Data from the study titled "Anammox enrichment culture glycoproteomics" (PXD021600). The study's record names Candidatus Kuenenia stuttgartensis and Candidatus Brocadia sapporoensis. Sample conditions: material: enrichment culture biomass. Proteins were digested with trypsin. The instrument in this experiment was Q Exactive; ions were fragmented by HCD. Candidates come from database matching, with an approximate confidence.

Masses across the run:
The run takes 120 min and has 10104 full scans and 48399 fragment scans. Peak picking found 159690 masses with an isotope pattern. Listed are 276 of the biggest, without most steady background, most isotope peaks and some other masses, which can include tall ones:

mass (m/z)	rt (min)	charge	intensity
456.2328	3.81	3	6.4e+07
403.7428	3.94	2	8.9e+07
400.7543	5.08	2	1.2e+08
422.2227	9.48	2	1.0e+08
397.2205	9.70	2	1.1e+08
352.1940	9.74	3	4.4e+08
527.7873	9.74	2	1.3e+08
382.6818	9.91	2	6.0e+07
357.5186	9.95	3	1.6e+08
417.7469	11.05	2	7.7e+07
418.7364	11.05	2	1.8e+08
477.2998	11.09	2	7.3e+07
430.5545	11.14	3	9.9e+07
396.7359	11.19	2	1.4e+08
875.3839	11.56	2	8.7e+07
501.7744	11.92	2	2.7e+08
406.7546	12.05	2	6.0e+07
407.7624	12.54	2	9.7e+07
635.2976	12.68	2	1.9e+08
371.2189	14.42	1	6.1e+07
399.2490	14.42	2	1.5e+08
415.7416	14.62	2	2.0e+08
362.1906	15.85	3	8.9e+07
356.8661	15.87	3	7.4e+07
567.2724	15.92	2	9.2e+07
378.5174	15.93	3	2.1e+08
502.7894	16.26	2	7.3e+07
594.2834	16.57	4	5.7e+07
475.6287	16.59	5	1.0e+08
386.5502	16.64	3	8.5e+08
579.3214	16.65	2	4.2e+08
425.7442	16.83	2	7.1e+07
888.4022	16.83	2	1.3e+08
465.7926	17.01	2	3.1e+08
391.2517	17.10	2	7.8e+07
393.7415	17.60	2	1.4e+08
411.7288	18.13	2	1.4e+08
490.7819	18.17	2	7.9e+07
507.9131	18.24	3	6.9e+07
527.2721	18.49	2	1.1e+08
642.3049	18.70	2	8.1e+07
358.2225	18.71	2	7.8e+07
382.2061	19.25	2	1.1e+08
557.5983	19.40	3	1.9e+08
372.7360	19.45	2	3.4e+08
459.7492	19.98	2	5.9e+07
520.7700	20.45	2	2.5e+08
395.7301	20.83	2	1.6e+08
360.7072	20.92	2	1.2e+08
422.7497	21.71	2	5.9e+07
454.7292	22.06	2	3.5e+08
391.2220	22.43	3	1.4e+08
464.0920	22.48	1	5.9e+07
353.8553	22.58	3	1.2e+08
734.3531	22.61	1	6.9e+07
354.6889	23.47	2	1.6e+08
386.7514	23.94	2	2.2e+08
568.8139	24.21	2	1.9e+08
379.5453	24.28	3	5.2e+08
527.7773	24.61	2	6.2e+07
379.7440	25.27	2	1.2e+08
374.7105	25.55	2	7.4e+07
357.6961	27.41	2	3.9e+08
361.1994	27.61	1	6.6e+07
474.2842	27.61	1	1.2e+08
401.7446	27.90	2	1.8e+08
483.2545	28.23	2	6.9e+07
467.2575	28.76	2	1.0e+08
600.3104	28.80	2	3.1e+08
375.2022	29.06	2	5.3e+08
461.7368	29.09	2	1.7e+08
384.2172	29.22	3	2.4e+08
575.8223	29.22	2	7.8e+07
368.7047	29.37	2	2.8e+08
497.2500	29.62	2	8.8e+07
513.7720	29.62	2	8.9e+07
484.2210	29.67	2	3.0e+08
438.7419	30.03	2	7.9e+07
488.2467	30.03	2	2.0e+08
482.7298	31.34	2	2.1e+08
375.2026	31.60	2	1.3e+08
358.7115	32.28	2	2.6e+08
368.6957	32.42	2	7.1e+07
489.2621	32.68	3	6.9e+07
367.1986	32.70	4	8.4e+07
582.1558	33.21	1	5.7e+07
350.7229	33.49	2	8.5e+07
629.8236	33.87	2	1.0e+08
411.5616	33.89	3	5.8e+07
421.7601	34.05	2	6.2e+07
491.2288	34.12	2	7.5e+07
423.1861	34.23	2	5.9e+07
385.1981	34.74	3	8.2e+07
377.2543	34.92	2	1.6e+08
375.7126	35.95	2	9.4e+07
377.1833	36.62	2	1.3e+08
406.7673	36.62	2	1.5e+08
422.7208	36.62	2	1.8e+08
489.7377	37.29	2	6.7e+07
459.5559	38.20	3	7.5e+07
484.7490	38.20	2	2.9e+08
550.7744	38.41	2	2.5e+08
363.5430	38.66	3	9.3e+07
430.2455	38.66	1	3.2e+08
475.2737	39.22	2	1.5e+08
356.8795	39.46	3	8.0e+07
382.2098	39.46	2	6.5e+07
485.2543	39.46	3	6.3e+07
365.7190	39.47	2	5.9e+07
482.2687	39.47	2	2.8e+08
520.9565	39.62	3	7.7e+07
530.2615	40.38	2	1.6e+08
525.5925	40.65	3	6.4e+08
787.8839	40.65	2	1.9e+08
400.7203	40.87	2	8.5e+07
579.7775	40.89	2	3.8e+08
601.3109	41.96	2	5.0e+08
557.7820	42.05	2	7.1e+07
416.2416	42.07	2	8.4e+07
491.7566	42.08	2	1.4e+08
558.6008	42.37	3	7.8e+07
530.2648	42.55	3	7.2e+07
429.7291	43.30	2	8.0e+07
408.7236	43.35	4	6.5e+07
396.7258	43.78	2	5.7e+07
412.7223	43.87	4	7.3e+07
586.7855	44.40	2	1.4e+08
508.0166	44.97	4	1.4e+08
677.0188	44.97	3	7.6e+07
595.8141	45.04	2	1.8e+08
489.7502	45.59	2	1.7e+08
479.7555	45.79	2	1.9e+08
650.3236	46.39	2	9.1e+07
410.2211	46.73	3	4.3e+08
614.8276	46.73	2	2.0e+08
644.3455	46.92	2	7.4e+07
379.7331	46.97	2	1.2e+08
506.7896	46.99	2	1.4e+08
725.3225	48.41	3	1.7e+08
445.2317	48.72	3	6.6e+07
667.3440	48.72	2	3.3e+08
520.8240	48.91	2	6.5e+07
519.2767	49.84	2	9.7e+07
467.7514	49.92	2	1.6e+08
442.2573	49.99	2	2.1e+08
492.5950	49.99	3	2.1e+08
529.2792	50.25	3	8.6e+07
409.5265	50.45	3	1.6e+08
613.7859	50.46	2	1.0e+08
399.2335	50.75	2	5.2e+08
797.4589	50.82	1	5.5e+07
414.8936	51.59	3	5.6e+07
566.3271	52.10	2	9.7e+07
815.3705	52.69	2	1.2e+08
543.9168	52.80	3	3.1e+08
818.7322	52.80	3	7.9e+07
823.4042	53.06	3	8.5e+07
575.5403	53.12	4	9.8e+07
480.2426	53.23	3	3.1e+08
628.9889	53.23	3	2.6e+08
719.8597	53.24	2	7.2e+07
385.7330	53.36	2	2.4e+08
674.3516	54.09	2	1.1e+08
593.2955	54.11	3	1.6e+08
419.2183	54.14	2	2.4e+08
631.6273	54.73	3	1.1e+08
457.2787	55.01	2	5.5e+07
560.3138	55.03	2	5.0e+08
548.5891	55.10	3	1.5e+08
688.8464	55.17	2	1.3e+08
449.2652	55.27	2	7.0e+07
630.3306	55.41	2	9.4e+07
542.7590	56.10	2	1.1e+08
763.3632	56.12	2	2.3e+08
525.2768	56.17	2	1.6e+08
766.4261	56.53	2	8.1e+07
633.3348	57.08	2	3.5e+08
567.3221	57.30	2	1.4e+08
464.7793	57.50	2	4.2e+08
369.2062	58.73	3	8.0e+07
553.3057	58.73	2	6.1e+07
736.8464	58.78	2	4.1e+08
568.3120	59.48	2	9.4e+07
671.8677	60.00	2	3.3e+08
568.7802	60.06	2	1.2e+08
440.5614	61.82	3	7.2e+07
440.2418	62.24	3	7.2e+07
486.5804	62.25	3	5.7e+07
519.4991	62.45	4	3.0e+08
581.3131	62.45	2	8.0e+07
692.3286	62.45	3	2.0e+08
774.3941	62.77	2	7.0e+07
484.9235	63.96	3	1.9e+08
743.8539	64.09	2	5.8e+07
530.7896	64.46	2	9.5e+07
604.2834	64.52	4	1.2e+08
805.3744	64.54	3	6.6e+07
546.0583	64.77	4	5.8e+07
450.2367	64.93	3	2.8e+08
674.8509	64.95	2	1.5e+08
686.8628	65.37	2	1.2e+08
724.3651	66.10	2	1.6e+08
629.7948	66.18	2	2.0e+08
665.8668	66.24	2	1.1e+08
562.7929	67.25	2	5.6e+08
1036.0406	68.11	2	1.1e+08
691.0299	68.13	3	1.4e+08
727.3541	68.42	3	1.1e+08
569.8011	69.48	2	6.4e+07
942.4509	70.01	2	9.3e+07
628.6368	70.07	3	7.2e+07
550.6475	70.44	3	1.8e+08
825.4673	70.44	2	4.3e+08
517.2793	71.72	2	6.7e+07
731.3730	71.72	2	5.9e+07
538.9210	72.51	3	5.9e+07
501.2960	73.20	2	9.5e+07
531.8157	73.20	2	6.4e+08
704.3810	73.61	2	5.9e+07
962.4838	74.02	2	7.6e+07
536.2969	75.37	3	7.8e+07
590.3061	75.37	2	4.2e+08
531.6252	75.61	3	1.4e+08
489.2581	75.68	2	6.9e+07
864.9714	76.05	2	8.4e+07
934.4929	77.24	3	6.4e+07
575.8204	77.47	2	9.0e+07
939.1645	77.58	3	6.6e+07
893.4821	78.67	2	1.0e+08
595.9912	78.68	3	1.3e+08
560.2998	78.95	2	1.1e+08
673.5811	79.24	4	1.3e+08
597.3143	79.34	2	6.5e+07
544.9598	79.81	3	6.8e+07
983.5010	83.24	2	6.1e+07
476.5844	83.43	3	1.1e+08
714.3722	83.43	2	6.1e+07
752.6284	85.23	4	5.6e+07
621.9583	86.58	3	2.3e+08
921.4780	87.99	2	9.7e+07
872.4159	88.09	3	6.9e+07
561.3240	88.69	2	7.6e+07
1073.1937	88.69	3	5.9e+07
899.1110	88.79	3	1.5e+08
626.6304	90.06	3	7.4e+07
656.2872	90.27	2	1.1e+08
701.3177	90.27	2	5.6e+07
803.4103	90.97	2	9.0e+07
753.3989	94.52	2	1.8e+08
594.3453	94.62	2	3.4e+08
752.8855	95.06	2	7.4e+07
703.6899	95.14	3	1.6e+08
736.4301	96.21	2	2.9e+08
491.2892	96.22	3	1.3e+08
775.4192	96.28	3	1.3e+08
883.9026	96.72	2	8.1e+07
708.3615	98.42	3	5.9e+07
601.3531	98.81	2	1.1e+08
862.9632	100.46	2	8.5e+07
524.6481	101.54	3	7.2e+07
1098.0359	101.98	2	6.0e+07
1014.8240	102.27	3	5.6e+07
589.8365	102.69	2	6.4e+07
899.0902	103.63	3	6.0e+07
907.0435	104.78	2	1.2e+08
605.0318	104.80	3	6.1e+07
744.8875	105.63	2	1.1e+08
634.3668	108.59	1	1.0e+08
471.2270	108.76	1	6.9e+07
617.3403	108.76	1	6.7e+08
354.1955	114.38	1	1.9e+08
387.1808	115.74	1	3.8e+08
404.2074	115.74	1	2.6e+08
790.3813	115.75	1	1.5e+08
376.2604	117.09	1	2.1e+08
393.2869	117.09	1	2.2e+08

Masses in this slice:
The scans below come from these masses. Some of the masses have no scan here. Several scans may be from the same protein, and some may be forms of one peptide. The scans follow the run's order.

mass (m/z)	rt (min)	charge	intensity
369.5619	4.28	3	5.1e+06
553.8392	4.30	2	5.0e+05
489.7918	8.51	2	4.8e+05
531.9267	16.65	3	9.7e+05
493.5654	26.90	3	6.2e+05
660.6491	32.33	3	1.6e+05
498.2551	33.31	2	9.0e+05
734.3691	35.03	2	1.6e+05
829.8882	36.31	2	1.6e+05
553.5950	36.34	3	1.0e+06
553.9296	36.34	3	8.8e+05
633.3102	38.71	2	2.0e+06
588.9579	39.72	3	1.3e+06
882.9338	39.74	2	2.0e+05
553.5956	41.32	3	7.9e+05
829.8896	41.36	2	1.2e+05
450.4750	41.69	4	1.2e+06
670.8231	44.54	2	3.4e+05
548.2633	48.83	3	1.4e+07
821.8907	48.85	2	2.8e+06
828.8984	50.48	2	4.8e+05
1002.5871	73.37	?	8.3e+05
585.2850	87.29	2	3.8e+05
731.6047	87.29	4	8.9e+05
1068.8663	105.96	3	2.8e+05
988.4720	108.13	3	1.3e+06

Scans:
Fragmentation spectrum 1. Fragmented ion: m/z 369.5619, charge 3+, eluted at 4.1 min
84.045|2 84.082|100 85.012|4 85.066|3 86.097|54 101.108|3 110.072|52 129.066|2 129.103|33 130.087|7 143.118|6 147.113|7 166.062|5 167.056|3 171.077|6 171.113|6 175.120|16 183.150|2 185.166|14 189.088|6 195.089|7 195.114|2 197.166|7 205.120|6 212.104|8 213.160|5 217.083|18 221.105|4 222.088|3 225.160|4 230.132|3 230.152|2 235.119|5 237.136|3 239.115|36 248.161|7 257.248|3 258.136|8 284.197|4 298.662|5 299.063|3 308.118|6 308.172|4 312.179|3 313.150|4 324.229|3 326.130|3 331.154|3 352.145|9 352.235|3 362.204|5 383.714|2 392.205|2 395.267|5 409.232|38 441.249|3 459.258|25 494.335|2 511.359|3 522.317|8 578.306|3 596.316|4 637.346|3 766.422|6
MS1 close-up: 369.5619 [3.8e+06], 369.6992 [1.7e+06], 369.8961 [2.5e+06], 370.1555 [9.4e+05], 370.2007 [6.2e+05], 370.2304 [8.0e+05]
Peaks accounted for: y1 at 147.113 | y2 at 248.161 | y3 at 362.204 | y4 at 459.258 | y4^2+ at 230.132 | y5 at 596.316 | y5^2+ at 298.662 | y7 at 766.422 | y7^2+ at 383.714 | b5 at 511.359 | y1-18 at 129.103 | y1-17 at 130.087 | y2-18 at 230.152 | y4-18 at 441.249 | y5-18 at 578.306 | b2-17 at 225.160 | b3-17 at 324.229 | b4-17 at 395.267 | b5-17 at 494.335 | a1 at 101.108 | LVA internal at 284.197 | AVH internal at 308.172 | PNT internal at 313.150 | imm(K-17) at 84.082 | imm(L/I) at 86.097 | imm(H) at 110.072
Candidates, best first:
  KLVAVHPNTK - very strong, 99%

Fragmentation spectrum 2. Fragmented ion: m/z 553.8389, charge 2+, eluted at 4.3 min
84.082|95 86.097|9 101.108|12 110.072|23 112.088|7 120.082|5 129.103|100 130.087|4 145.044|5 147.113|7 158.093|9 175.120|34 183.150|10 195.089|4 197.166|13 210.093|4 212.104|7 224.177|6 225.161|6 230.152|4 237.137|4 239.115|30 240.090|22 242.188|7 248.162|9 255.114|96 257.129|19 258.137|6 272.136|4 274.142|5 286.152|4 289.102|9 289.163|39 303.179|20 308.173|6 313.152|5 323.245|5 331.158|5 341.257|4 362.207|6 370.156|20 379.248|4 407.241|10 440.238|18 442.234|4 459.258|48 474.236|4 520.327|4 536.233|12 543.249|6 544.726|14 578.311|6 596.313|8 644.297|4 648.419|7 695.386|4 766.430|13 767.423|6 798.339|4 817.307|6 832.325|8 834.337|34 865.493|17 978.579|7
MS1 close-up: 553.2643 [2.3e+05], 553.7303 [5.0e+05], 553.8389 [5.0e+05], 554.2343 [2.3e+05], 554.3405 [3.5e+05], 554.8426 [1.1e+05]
Same neutral mass as scan 1, at another charge and at about the same time. Shared peaks include that scan's y1, y2, y3, y4, y5 and y7.
Peaks accounted for: y1 at 147.113 | y2 at 248.162 | y3 at 362.207 | y4 at 459.258 | y5 at 596.313 | y6 at 695.386 | y7 at 766.430 | y8 at 865.493 | y9 at 978.579 | b2 at 242.188 | b3 at 341.257 | b6 at 648.419 | y1-18 at 129.103 | y1-17 at 130.087 | y2-18 at 230.152 | y4-17 at 442.234 | y5-18 at 578.311 | b2-18 at 224.177 | b2-17 at 225.161 | b3-18 at 323.245 | a1 at 101.108 | AVH internal at 308.173 | PNT internal at 313.152 | VAVH internal at 407.241 | imm(K-17) at 84.082 | imm(L/I) at 86.097 | imm(H) at 110.072
Candidates, best first:
  KLVAVHPNTK - very strong, 99%

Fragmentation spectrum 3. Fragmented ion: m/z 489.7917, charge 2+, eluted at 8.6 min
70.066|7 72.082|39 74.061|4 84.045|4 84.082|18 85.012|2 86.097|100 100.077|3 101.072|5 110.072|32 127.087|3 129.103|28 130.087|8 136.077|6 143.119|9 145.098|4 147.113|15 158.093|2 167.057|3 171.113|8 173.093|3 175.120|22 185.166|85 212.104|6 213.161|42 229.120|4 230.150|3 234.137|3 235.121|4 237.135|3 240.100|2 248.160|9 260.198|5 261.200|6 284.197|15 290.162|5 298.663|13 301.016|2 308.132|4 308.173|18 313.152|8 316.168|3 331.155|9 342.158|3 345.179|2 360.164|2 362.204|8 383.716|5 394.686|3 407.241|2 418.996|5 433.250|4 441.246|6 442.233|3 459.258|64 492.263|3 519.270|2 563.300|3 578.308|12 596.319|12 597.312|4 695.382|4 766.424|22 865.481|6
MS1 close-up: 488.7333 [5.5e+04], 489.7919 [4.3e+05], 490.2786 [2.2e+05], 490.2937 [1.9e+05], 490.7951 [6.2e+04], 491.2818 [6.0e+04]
Against scan 2, this peptide measures about 128.09 Da lighter. Recurring here: that scan's y1, y2, y3, y4, y5, y6 and y7. Shifted by that mass: scan 2's b3 to 213.161 (b2 here).
Peaks accounted for: y1 at 147.113 | y2 at 248.160 | y3 at 362.204 | y4 at 459.258 | y5 at 596.319 | y5^2+ at 298.663 | y6 at 695.382 | y7 at 766.424 | y7^2+ at 383.716 | y8^2+ at 433.250 | b2 at 213.161 | b3 at 284.197 | y1-18 at 129.103 | y1-17 at 130.087 | y2-18 at 230.150 | y3-17 at 345.179 | y4-18 at 441.246 | y4-17 at 442.233 | y5-18 at 578.308 | a2 at 185.166 | VA-28 internal at 143.119 | VA internal at 171.113 | PN internal at 212.104 | HP internal at 235.121 | VH internal at 237.135 | AVH internal at 308.173 | PNT internal at 313.152 | VAVH internal at 407.241 | imm(P) at 70.066 | imm(V) at 72.082 | imm(T) at 74.061 | imm(K-17) at 84.082 | imm(L/I) at 86.097 | imm(H) at 110.072
Candidates, best first:
  LVAVHPNTK - very strong, 99%

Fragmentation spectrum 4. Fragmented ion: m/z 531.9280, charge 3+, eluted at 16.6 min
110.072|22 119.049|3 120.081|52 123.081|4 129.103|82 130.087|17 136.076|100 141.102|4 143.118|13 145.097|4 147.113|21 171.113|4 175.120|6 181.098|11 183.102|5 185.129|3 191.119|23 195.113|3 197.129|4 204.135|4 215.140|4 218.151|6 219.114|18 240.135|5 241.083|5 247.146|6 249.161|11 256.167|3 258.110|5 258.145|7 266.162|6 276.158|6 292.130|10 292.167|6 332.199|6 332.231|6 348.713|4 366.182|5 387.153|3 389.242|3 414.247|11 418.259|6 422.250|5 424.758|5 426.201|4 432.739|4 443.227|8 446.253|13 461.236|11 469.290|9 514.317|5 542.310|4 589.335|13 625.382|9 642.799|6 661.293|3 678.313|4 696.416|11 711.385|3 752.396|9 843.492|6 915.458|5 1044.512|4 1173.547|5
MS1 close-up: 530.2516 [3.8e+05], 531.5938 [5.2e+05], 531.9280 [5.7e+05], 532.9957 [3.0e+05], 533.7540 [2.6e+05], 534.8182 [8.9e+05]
Peaks accounted for: y1 at 147.113 | y2 at 218.151 | y4 at 461.236 | y5 at 589.335 | y6 at 752.396 | y7 at 915.458 | y8 at 1044.512 | y9 at 1173.547 | b2 at 292.167 | b5 at 678.313 | y1-18 at 129.103 | y1-17 at 130.087 | y4-18 at 443.227 | y10-17^2+ at 642.799 | QEE internal at 387.153 | imm(Y) at 136.076
Candidates, best first:
  KYQEEYYKENAK as its M+1 isotope - very strong, 99%

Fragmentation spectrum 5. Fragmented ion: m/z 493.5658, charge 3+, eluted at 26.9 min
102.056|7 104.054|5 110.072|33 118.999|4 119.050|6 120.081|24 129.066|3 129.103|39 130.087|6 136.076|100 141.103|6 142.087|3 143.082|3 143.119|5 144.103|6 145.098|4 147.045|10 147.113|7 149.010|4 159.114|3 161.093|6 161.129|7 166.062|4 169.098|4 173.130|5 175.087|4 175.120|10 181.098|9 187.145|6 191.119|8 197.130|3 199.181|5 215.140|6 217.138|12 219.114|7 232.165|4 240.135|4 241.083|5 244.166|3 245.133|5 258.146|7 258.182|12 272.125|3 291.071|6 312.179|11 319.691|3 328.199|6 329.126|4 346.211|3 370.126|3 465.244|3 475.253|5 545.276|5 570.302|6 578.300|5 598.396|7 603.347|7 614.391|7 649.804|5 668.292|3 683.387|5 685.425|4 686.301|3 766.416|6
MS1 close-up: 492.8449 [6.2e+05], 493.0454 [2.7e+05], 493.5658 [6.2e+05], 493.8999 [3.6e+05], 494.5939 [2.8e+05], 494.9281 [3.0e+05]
Peaks accounted for: -
Candidates, best first: no reliable match

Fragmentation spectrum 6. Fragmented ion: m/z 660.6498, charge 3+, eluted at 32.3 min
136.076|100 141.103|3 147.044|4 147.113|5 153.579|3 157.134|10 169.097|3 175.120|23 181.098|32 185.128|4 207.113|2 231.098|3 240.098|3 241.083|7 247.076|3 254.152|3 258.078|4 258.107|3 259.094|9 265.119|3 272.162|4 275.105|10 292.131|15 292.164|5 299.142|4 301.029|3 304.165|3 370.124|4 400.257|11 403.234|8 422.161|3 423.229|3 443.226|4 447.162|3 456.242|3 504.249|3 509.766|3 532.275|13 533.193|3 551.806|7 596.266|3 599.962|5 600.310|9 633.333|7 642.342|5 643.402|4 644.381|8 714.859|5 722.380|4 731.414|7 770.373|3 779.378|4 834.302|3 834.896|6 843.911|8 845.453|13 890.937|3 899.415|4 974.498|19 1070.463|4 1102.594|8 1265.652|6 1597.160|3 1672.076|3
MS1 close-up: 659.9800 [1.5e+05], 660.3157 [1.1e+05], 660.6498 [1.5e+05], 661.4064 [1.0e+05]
Peaks accounted for: y1 at 175.120 | y2 at 304.165 | y3 at 403.234 | y4 at 532.275 | y6 at 731.414 | y7 at 845.453 | y7^2+ at 423.229 | y8 at 974.498 | y9 at 1102.594 | y9^2+ at 551.806 | y10 at 1265.652 | y10^2+ at 633.333 | y11^2+ at 714.859 | y12^2+ at 779.378 | y13^2+ at 843.911 | b2 at 292.131 | y12-18^2+ at 770.373 | y13-18^2+ at 834.896 | y14-17^2+ at 899.415 | b2-17 at 275.105 | b4-17 at 533.193 | EE-28 internal at 231.098 | EE-18 internal at 241.083 | EE internal at 259.094 | EEY internal at 422.161 | KENA internal at 443.226 | imm(Y) at 136.076
Candidates, best first:
  YQEEYYKENAKEVER as its M+2 isotope - very strong, 99%

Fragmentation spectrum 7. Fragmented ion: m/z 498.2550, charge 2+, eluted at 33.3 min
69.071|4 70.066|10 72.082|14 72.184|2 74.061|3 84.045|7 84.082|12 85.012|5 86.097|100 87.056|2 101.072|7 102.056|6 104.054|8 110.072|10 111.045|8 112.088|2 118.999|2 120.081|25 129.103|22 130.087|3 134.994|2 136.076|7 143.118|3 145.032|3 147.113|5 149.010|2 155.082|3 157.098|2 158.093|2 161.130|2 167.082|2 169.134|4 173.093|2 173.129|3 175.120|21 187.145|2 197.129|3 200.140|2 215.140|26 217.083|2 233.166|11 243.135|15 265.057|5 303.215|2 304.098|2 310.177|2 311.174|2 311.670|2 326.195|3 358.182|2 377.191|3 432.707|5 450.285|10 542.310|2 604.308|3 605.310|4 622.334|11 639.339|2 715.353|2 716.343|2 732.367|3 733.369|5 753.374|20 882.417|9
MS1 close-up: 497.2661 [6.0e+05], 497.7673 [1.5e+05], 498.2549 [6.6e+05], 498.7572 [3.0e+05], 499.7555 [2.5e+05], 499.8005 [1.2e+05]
Peaks accounted for: y1 at 175.120 | y2 at 303.215 | y3 at 450.285 | y5 at 622.334 | y5^2+ at 311.670 | y6 at 753.374 | y6^2+ at 377.191 | y7 at 882.417 | b2 at 243.135 | y1-17 at 158.093 | y5-17 at 605.310 | y7-18^2+ at 432.707 | a2 at 215.140 | MGD internal at 304.098 | imm(E-18) at 84.045 | imm(K-17) at 84.082 | imm(L/I) at 86.097 | imm(E) at 102.056 | imm(M) at 104.054 | imm(R-17) at 112.088 | imm(F) at 120.081
Candidates, best first:
  IEMGDFKR - very strong, 99%

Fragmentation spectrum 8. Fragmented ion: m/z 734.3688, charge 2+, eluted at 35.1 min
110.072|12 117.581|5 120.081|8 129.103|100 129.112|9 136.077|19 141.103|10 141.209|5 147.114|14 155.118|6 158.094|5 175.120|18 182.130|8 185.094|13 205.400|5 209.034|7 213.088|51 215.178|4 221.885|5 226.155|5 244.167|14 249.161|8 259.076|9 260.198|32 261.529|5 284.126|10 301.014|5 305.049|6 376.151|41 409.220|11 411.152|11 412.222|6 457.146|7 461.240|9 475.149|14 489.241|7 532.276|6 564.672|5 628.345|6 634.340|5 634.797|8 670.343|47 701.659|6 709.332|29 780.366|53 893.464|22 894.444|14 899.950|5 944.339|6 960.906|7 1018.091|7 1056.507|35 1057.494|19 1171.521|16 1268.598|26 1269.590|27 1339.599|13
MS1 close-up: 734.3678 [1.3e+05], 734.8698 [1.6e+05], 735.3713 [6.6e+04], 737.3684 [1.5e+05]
Peaks accounted for: y1 at 175.120 | y3 at 409.220 | y6 at 709.332 | y7 at 780.366 | y8 at 893.464 | y9 at 1056.507 | y10 at 1171.521 | y11 at 1268.598 | y11^2+ at 634.797 | b4 at 412.222 | y1-17 at 158.094 | b2-18 at 182.130 | b6-18 at 670.343 | APD internal at 284.126 | PDY internal at 376.151 | imm(Y) at 136.077
Candidates, best first:
  KAPDYIAGNEAYR - very strong, 99%

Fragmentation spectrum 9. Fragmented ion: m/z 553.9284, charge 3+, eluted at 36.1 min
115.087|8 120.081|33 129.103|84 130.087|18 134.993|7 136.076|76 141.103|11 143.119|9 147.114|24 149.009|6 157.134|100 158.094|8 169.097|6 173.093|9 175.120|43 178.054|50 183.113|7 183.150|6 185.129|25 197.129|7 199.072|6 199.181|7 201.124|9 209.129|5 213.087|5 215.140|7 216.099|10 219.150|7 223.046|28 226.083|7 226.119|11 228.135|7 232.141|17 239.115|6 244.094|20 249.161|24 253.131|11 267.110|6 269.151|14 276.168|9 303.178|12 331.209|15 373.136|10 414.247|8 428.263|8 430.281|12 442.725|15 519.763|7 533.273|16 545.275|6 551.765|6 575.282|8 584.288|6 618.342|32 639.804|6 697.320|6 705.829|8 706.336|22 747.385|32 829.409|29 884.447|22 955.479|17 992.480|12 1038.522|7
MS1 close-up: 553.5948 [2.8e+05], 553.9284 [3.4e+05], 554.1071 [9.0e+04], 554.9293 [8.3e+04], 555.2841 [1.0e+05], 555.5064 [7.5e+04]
Peaks accounted for: y1 at 175.120 | y2 at 232.141 | y3 at 331.209 | y4 at 430.281 | y6 at 618.342 | y7 at 747.385 | y8 at 884.447 | y8^2+ at 442.725 | y9 at 955.479 | y10^2+ at 551.765 | b2 at 185.129 | y1-17 at 158.094 | y10-64 at 1038.522 | y10-64^2+ at 519.763 | a2 at 157.134 | NEE internal at 373.136
Candidates, best first:
  ALNEEM[+15.9949]AHEGMVVGR as its M+1 isotope - very strong, 98%

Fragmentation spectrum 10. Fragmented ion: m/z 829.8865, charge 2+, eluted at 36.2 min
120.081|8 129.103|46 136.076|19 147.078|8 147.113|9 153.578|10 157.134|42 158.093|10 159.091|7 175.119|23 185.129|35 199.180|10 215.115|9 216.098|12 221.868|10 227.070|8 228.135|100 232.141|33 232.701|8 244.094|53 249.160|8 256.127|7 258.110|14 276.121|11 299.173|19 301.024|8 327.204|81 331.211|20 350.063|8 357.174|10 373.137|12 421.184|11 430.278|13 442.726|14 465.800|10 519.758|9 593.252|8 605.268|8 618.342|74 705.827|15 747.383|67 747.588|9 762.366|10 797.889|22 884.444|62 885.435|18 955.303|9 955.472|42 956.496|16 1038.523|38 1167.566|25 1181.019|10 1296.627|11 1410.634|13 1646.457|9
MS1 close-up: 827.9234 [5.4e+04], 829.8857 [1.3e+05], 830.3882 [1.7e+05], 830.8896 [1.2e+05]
Peaks accounted for: y1 at 175.119 | y2 at 232.141 | y3 at 331.211 | y4 at 430.278 | y6 at 618.342 | y7 at 747.383 | y8 at 884.444 | y8^2+ at 442.726 | y9 at 955.472 | b2 at 185.129 | b3 at 299.173 | y1-17 at 158.093 | y2-17 at 215.115 | y10-64 at 1038.523 | y11-64 at 1167.566 | a2 at 157.134 | p-64^2+ at 797.889 | NEE internal at 373.137
Candidates, best first:
  ALNEEM[+15.9949]AHEGMVVGR - very strong, 99%

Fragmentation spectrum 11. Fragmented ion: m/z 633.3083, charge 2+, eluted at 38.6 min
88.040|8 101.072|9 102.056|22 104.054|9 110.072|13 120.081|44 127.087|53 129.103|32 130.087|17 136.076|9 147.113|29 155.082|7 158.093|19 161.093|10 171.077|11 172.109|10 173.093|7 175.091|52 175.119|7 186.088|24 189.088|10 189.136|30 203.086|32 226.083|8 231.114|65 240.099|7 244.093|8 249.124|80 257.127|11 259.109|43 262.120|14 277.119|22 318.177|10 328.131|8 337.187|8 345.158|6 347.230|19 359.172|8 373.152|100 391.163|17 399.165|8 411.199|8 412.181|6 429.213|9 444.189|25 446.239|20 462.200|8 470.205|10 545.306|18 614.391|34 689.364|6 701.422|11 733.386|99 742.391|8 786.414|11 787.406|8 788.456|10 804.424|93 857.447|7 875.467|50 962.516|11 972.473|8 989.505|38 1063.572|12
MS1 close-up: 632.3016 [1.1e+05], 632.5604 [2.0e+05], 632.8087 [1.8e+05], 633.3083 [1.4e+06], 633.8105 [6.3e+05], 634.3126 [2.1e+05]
Peaks accounted for: y1 at 189.136 | y2 at 318.177 | y3 at 446.239 | y4 at 545.306 | y6 at 733.386 | y7 at 804.424 | y8 at 875.467 | y9 at 989.505 | b2 at 277.119 | b3 at 391.163 | b4 at 462.200 | y1-17 at 172.109 | y3-17 at 429.213 | y7-18 at 786.414 | y8-18 at 857.447 | y9-17 at 972.473 | b2-18 at 259.109 | b3-18 at 373.152 | b4-18 at 444.189 | a1 at 102.056 | a2 at 249.124 | AT-18 internal at 155.082 | NA-28 internal at 158.093 | TS-28 internal at 161.093 | TS-18 internal at 171.077 | AT internal at 173.093 | NA internal at 186.088 | TS internal at 189.088 | NAA internal at 257.127 | FN internal at 262.120 | imm(Q) at 101.072 | imm(F) at 120.081
Candidates, best first:
  EFNAATSVQER[+14.0157] - weak, 55%
  EFNAATSVQE[+14.0157]R - very weak, 35%

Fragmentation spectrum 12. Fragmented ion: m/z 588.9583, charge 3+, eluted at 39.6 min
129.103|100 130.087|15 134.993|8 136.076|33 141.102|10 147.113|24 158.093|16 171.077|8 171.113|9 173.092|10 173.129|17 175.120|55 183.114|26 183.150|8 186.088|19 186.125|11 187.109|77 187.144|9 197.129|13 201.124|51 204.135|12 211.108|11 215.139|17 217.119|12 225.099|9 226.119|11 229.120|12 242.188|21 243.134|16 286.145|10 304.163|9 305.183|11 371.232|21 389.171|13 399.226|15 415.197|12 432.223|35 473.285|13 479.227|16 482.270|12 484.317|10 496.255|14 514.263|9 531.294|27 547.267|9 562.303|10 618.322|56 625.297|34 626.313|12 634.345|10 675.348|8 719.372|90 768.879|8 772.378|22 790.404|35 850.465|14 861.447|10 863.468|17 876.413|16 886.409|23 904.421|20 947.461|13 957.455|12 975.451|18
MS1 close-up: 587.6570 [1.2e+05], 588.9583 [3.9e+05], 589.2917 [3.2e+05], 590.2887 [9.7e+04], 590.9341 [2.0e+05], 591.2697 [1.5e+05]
Peaks accounted for: y1 at 175.120 | y2 at 304.163 | y3 at 432.223 | y4 at 531.294 | y5 at 618.322 | y6 at 719.372 | y7 at 790.404 | y8 at 861.447 | y13^2+ at 768.879 | b2 at 229.120 | b4 at 514.263 | b7 at 904.421 | b8 at 975.451 | y1-17 at 158.093 | y3-17 at 415.197 | b2-18 at 211.108 | b4-18 at 496.255 | b5-18 at 625.297 | b7-18 at 886.409 | b8-18 at 957.455 | b8-18^2+ at 479.227 | a2 at 201.124 | a8 at 947.461 | AT internal at 173.092 | NA internal at 186.088 | SV internal at 187.109 | REFN internal at 547.267
Candidates, best first:
  EVEREFNAATSVQER - very strong, 99%

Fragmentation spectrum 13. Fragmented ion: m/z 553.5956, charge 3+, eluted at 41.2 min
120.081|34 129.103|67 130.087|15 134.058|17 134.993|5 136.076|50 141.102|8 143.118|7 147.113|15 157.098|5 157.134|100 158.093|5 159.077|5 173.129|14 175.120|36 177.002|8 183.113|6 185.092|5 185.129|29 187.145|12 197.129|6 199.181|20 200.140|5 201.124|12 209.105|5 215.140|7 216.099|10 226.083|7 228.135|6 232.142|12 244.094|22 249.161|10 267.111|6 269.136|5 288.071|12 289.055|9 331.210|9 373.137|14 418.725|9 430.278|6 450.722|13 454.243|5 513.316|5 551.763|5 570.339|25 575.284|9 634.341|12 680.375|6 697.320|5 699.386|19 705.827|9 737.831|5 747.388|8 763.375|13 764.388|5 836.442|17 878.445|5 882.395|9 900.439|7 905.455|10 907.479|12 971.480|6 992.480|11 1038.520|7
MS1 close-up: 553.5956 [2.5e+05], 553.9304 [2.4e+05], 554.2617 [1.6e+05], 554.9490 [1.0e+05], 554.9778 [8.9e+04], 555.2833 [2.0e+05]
Same neutral mass as scan 10, in a different charge state, but 5 min later. A modification may sit on another residue here, which would move the fragments between the two sites. Shared peaks include scan 10's b2, y1, y2, y3 and y4.
Peaks accounted for: y1 at 175.120 | y2 at 232.142 | y3 at 331.210 | y4 at 430.278 | y6 at 634.341 | y7 at 763.375 | y8 at 900.439 | y8^2+ at 450.722 | y9 at 971.480 | y10^2+ at 551.763 | y13^2+ at 737.831 | b2 at 185.129 | y1-17 at 158.093 | y5-64 at 513.316 | y6-64 at 570.339 | y7-64 at 699.386 | y8-64 at 836.442 | y8-64^2+ at 418.725 | y9-64 at 907.479 | y10-64 at 1038.520 | y13-64^2+ at 705.827 | a2 at 157.134 | NEE internal at 373.137
Candidates, best first:
  ALNEEMAHEGM[+15.9949]VVGR - very strong, 99%

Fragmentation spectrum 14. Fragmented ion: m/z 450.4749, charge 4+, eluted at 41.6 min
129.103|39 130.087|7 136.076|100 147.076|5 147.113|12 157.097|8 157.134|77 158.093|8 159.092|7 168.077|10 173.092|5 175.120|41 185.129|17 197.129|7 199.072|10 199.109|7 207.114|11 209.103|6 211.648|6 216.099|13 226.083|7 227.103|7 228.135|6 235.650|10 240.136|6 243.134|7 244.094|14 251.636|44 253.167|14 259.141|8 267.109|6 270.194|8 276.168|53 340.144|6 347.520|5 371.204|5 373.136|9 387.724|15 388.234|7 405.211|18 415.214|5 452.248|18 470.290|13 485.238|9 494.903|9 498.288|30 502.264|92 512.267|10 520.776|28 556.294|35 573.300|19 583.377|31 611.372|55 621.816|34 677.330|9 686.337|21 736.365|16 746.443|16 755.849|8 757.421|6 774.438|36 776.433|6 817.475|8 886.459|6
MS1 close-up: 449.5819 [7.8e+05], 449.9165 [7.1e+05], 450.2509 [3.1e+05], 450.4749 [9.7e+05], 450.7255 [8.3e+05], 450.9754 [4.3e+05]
Against scan 13, this peptide measures about 140.11 Da heavier. Recurring here: that scan's b2 and y1. Moved by the same mass, divided by the ion's charge: scan 13's y6 to 774.438 (y7 here), y8^2+ to 520.776 (y9^2+ here), y10^2+ to 621.816 (y11^2+ here).
Peaks accounted for: y1 at 175.120 | y3^3+ at 130.087 | y7 at 774.438 | y7^2+ at 387.724 | y8^2+ at 452.248 | y9^2+ at 520.776 | y9^3+ at 347.520 | y10^2+ at 556.294 | y11^2+ at 621.816 | y12^2+ at 686.337 | b2 at 185.129 | y1-17 at 158.093 | y4-17 at 470.290 | y4-17^2+ at 235.650 | y7-17 at 757.421 | y8-17 at 886.459 | y9-17^2+ at 512.267 | y12-18^2+ at 677.330 | a2 at 157.134 | MAH internal at 340.144 | NEE internal at 373.136
Candidates, best first:
  ALNEEMAHEGMVVGRR - very strong, 99%
Probable second peptide in the scan: IRPMIYAPETR, charge 3, m/z 449.58; its peaks: b2 at 270.194 | y2 at 276.168 | y3 at 405.211 | b4 at 498.288 | y4 at 502.264 | y5 at 573.300 | b5 at 611.372 | y6 at 736.365

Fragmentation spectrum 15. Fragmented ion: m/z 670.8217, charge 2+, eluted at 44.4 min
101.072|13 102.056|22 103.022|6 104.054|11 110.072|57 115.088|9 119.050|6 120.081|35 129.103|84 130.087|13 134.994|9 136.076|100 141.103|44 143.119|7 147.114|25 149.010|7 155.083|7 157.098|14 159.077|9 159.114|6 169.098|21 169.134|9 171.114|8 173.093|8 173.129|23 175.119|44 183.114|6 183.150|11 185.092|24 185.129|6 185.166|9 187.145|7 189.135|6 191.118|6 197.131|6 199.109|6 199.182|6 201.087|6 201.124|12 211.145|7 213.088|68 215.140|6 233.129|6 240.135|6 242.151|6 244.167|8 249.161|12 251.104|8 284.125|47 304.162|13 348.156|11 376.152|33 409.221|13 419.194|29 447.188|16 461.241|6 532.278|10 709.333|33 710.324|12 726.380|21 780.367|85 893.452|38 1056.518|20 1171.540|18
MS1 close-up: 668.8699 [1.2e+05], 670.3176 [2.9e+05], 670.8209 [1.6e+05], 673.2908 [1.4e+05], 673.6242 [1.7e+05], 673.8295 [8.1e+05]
Peaks accounted for: y1 at 175.119 | y3 at 409.221 | y6 at 709.333 | y7 at 780.367 | y8 at 893.452 | y9 at 1056.518 | y10 at 1171.540 | b2 at 169.098 | b3 at 284.125 | b4 at 447.188 | a2 at 141.103 | a4 at 419.194 | IAG internal at 242.151 | PDY internal at 376.152 | imm(E) at 102.056 | imm(Y) at 136.076
Candidates, best first:
  APDYIAGNEAYR as its M+1 isotope - very strong, 99%

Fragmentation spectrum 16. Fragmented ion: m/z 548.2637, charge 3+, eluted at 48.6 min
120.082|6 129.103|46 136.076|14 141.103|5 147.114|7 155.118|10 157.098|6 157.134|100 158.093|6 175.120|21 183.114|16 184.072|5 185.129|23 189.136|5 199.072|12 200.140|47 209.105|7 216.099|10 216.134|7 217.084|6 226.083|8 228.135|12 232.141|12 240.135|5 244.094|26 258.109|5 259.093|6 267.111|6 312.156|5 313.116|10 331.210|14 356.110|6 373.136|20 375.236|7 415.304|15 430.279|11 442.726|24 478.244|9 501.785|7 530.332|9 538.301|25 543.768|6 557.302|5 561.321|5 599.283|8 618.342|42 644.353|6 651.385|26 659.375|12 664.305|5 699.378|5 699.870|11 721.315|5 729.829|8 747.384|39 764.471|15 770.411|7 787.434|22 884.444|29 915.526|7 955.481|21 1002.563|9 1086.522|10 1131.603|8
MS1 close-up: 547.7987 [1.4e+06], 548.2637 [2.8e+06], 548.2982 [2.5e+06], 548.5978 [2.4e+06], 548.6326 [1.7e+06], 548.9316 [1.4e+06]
Compared with scan 10, the neutral mass is about 15.99 Da lighter. Recurring here: scan 10's y2, y3, y4, y6, y7, y8, y8^2+ and y9.
Peaks accounted for: y1 at 175.120 | y2 at 232.141 | y3 at 331.210 | y4 at 430.279 | y5 at 561.321 | y6 at 618.342 | y7 at 747.384 | y8 at 884.444 | y8^2+ at 442.726 | y9 at 955.481 | y9^2+ at 478.244 | y10 at 1086.522 | y10^2+ at 543.768 | y13^2+ at 729.829 | b2 at 185.129 | y1-17 at 158.093 | y11-18^2+ at 599.283 | y13-17^2+ at 721.315 | a2 at 157.134 | VG-28 internal at 129.103 | VG internal at 157.098 | LN-28 internal at 200.140 | AH internal at 209.105 | NE-28 internal at 216.099 | NE-18 internal at 226.083 | LN internal at 228.135 | NE internal at 244.094 | EE internal at 259.093 | HE internal at 267.111 | NEE internal at 373.136
Candidates, best first:
  ALNEEMAHEGMVVGR - very strong, 99%

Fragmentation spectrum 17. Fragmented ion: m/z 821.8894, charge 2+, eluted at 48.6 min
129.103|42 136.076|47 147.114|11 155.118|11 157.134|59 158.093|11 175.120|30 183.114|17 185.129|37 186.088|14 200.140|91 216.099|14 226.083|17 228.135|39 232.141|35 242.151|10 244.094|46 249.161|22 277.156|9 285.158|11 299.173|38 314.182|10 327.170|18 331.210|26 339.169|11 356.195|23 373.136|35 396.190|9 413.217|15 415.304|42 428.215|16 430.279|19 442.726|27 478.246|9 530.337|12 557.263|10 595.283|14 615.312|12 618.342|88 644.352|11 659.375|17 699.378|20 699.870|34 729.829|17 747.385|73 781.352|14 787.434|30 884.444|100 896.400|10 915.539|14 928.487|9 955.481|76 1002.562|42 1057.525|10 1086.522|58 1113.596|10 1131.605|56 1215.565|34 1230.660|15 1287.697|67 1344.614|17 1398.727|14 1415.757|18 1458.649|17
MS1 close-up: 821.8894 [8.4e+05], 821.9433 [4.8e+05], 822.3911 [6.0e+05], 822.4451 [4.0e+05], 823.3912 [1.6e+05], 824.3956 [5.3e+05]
The same neutral mass as scan 16, in a different charge state and at about the same time. The peaks in common include that scan's y6, y7, y8, y8^2+, y9, y9^2+, y10 and y13^2+.
Peaks accounted for: y1 at 175.120 | y2 at 232.141 | y3 at 331.210 | y4 at 430.279 | y6 at 618.342 | y7 at 747.385 | y8 at 884.444 | y8^2+ at 442.726 | y9 at 955.481 | y9^2+ at 478.246 | y10 at 1086.522 | y11 at 1215.565 | y12 at 1344.614 | y13 at 1458.649 | y13^2+ at 729.829 | b2 at 185.129 | b3 at 299.173 | b4 at 428.215 | b5 at 557.263 | b8 at 896.400 | y1-17 at 158.093 | y3-17 at 314.182 | a2 at 157.134 | LN-28 internal at 200.140 | NE-28 internal at 216.099 | NE-18 internal at 226.083 | LN internal at 228.135 | NE internal at 244.094 | NEE internal at 373.136
Candidates, best first:
  ALNEEMAHEGMVVGR - very strong, 99%

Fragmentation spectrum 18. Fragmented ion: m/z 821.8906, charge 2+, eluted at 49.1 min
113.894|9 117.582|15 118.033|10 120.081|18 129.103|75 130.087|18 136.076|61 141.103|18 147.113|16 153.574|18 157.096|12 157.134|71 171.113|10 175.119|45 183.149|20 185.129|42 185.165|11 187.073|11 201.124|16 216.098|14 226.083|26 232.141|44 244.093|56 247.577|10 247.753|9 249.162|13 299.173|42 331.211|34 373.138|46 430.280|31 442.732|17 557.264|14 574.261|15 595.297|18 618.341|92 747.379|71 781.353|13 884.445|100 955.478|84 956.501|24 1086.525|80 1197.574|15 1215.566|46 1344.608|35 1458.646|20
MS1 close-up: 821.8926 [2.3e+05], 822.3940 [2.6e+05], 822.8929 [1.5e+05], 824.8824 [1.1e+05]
The same precursor as scan 17 and at about the same time. Shared peaks include that scan's y6, y7, y8, y9, y10, y11, y12 and y13.
Peaks accounted for: y1 at 175.119 | y2 at 232.141 | y3 at 331.211 | y4 at 430.280 | y6 at 618.341 | y7 at 747.379 | y8 at 884.445 | y9 at 955.478 | y10 at 1086.525 | y11 at 1215.566 | y12 at 1344.608 | y13 at 1458.646 | b2 at 185.129 | b3 at 299.173 | b5 at 557.264 | a2 at 157.134 | VG-28 internal at 129.103 | VG internal at 157.096 | EG internal at 187.073 | NE-28 internal at 216.098 | NE-18 internal at 226.083 | NE internal at 244.093 | NEE internal at 373.138
Candidates, best first:
  ALNEEMAHEGMVVGR - very strong, 99%

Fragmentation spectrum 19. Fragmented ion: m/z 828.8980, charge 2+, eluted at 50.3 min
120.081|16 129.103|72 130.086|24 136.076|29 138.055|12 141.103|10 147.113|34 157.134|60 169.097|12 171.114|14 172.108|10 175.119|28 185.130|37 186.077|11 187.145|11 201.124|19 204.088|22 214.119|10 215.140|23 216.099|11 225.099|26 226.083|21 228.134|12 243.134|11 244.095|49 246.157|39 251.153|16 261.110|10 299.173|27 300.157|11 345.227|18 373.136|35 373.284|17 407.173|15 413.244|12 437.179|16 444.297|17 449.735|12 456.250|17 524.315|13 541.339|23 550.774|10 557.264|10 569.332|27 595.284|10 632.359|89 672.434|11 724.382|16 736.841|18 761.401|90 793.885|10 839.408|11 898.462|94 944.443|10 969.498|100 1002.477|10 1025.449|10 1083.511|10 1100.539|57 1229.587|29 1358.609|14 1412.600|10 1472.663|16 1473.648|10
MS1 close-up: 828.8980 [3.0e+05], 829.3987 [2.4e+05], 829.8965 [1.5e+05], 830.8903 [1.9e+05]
Against scan 16, this peptide measures about 14.01 Da heavier. Recurring here: scan 16's b2. Shifted by that mass: that scan's y2 to 246.157, y3 to 345.227, y4 to 444.297, y6 to 632.359, y7 to 761.401.
Peaks accounted for: y2 at 246.157 | y3 at 345.227 | y4 at 444.297 | y6 at 632.359 | y7 at 761.401 | y8 at 898.462 | y8^2+ at 449.735 | y9 at 969.498 | y10 at 1100.539 | y10^2+ at 550.774 | y11 at 1229.587 | y13 at 1472.663 | y13^2+ at 736.841 | b2 at 185.130 | b3 at 299.173 | b5 at 557.264 | b9 at 1025.449 | y1-17 at 172.108 | y10-17 at 1083.511 | a2 at 157.134 | NE-28 internal at 216.099 | NE-18 internal at 226.083 | LN internal at 228.134 | NE internal at 244.095 | NEE internal at 373.136
Candidates, best first:
  ALNEEMAHEGMVVGR[+14.0157] - moderate, 75%

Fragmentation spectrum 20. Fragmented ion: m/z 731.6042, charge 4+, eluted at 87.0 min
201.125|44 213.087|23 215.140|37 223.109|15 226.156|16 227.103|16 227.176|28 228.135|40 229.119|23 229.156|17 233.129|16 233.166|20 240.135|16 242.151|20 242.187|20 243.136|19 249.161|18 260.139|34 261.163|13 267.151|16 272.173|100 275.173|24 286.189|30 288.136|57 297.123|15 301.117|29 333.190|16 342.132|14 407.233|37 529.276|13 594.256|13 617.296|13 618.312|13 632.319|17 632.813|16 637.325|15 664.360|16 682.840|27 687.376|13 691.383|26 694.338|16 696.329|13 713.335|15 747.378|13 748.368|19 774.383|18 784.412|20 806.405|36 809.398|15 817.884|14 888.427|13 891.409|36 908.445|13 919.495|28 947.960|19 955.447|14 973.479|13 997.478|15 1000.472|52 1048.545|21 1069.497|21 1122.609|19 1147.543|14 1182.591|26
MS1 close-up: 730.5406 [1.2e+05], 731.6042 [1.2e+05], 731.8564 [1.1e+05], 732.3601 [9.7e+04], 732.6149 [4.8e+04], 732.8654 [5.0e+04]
Peaks accounted for: y3 at 407.233 | y5 at 637.325 | y6 at 774.383 | y8 at 1000.472 | y9 at 1147.543 | y14^2+ at 891.409 | y15^2+ at 955.447 | b2 at 242.187 | b14^2+ at 888.427 | b12-17^2+ at 713.335
Candidates, best first:
  LKFFQEYGKGDEWFFPEHTEPYK as its M+1 isotope - strong, 90%

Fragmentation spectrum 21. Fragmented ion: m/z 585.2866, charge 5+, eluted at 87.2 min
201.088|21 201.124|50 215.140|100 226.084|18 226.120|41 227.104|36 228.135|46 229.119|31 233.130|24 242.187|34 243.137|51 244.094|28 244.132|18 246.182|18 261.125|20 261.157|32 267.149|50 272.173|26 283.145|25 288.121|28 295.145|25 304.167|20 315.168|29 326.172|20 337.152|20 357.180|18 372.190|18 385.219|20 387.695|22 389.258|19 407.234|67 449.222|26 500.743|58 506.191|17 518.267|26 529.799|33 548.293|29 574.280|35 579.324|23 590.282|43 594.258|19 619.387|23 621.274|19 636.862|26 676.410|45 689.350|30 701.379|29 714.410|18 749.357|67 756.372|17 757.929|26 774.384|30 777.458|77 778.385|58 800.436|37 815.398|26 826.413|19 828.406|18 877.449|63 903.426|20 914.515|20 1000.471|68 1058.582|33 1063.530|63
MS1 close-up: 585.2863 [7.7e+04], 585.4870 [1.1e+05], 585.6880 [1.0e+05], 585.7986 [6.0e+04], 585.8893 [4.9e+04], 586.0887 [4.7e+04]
Peaks accounted for: y3 at 407.234 | y6 at 774.384 | y6^2+ at 387.695 | y7 at 903.426 | y8 at 1000.471 | y8^2+ at 500.743 | y9^2+ at 574.280 | b2 at 242.187 | b3 at 389.258 | y4-18 at 518.267 | y6-18 at 756.372
Candidates, best first:
  LKFFQEYGKGDEWFFPEHTEPYK - strong, 90%

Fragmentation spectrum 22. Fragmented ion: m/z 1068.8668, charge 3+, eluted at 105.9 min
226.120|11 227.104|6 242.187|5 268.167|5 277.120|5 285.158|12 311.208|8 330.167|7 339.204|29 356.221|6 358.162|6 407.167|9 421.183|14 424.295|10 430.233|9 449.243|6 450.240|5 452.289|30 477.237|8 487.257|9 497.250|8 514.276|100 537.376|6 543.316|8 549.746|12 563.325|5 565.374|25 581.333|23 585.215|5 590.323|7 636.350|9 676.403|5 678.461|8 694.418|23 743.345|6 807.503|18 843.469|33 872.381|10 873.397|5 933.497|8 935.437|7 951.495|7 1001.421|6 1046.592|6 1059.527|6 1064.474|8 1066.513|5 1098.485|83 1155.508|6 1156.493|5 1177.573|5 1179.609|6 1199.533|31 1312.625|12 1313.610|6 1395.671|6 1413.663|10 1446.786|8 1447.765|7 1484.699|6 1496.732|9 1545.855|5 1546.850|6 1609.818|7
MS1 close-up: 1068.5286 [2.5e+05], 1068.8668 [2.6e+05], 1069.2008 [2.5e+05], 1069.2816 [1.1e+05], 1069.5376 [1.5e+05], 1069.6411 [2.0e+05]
Peaks accounted for: y4 at 514.276 | y6 at 743.345 | y7 at 872.381 | y9 at 1098.485 | y9^2+ at 549.746 | y10 at 1199.533 | y11 at 1312.625 | y12 at 1413.663 | y13 at 1484.699 | b2 at 242.187 | b5 at 543.316 | y4-17 at 497.250 | DEL internal at 358.162 | KTAE internal at 430.233 | EPLF internal at 487.257 | PEEND internal at 585.215
Candidates, best first:
  LKTAEPLFEFWDELATLTPEENDPNQR as its M+1 isotope - strong, 90%

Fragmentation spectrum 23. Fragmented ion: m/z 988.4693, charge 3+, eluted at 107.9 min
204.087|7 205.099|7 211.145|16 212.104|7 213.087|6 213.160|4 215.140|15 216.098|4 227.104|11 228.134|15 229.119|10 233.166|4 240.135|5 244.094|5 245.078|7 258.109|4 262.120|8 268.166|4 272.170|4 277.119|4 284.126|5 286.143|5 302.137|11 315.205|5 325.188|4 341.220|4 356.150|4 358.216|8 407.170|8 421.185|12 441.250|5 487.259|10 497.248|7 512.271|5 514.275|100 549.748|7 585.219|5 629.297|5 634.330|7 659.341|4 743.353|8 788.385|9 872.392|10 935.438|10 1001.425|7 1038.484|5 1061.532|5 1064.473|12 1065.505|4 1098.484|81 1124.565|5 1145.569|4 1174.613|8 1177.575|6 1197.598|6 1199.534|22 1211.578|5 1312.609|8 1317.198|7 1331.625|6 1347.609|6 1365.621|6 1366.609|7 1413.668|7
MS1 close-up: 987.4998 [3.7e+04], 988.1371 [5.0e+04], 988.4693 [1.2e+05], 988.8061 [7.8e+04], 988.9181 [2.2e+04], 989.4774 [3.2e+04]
Peaks accounted for: y4 at 514.275 | y5 at 629.297 | y6 at 743.353 | y7 at 872.392 | y8 at 1001.425 | y9 at 1098.484 | y9^2+ at 549.748 | y10 at 1199.534 | y11 at 1312.609 | y12 at 1413.668 | b3 at 302.137 | b5 at 512.271 | b6 at 659.341 | b7 at 788.385 | b8 at 935.438 | b11 at 1365.621 | y4-17 at 497.248 | b3-18 at 284.126 | b11-18 at 1347.609 | PL internal at 211.145 | PN internal at 212.104 | DP internal at 213.087 | TL internal at 215.140 | EN-28 internal at 216.098 | EP internal at 227.104 | EN internal at 244.094 | DE internal at 245.078 | FE internal at 277.119 | PLF internal at 358.216 | EPLF internal at 487.259 | PEEND internal at 585.219 | PLFEF internal at 634.330
Candidates, best first:
  TAEPLFEFWDELATLTPEENDPNQR as its M+1 isotope - very strong, 99%

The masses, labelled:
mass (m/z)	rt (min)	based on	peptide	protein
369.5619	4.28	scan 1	KLVAVHPNTK	Cytochrome c family protein (Q1Q5N8)
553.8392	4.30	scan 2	KLVAVHPNTK	Cytochrome c family protein (Q1Q5N8)
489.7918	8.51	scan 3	LVAVHPNTK	Cytochrome c family protein (Q1Q5N8)
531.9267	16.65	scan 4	KYQEEYYKENAK as its M+1 isotope	Cytochrome c family protein (Q1Q5N8)
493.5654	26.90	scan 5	no label	-
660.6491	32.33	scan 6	YQEEYYKENAKEVER as its M+2 isotope	Cytochrome c family protein (Q1Q5N8)
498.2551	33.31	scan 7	IEMGDFKR	Cytochrome c family protein (Q1Q5N8)
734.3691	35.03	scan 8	KAPDYIAGNEAYR	Cytochrome c family protein (Q1Q5N8)
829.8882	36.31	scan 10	ALNEEM[+15.9949]AHEGMVVGR	Cytochrome c family protein (Q1Q5N8)
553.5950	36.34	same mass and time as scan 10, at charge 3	ALNEEM[+15.9949]AHEGMVVGR	Cytochrome c family protein (Q1Q5N8)
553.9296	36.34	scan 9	ALNEEM[+15.9949]AHEGMVVGR as its M+1 isotope	Cytochrome c family protein (Q1Q5N8)
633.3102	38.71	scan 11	EFNAATSVQER[+14.0157] (site uncertain)	Cytochrome c family protein (Q1Q5N8)
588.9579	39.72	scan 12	EVEREFNAATSVQER	Cytochrome c family protein (Q1Q5N8)
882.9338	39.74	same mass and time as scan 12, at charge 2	EVEREFNAATSVQER	Cytochrome c family protein (Q1Q5N8)
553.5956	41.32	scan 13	ALNEEMAHEGM[+15.9949]VVGR	Cytochrome c family protein (Q1Q5N8)
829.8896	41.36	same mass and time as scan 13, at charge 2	ALNEEMAHEGM[+15.9949]VVGR	Cytochrome c family protein (Q1Q5N8)
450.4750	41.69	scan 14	ALNEEMAHEGMVVGRR	Cytochrome c family protein (Q1Q5N8)
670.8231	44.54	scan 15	APDYIAGNEAYR as its M+1 isotope	Cytochrome c family protein (Q1Q5N8)
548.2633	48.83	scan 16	ALNEEMAHEGMVVGR	Cytochrome c family protein (Q1Q5N8)
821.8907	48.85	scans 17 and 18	ALNEEMAHEGMVVGR	Cytochrome c family protein (Q1Q5N8)
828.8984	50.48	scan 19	ALNEEMAHEGMVVGR[+14.0157] (uncertain)	Cytochrome c family protein (Q1Q5N8), if the peptide is right
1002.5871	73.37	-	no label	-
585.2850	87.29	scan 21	LKFFQEYGKGDEWFFPEHTEPYK	Cytochrome c family protein (Q1Q5N8)
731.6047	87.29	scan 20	LKFFQEYGKGDEWFFPEHTEPYK as its M+1 isotope	Cytochrome c family protein (Q1Q5N8)
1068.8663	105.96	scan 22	LKTAEPLFEFWDELATLTPEENDPNQR as its M+1 isotope	Cytochrome c family protein (Q1Q5N8)
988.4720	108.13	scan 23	TAEPLFEFWDELATLTPEENDPNQR as its M+1 isotope	Cytochrome c family protein (Q1Q5N8)

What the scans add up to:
- Scans 1, 2, 3, 4, 6, 7, 8, 9, 10, 11, 12, 13, 14, 15, 16, 17, 18, 20, 21, 22 and 23: 14 peptides of Cytochrome c family protein (KsCSTR_29640, Q1Q5N8, Kuenenia stuttgartiensis). These scans cover residues 33-59, 108-117, 136-151, 157-191, 235-247 and 323-345 of its 363 residues. Scan 19 may belong here too.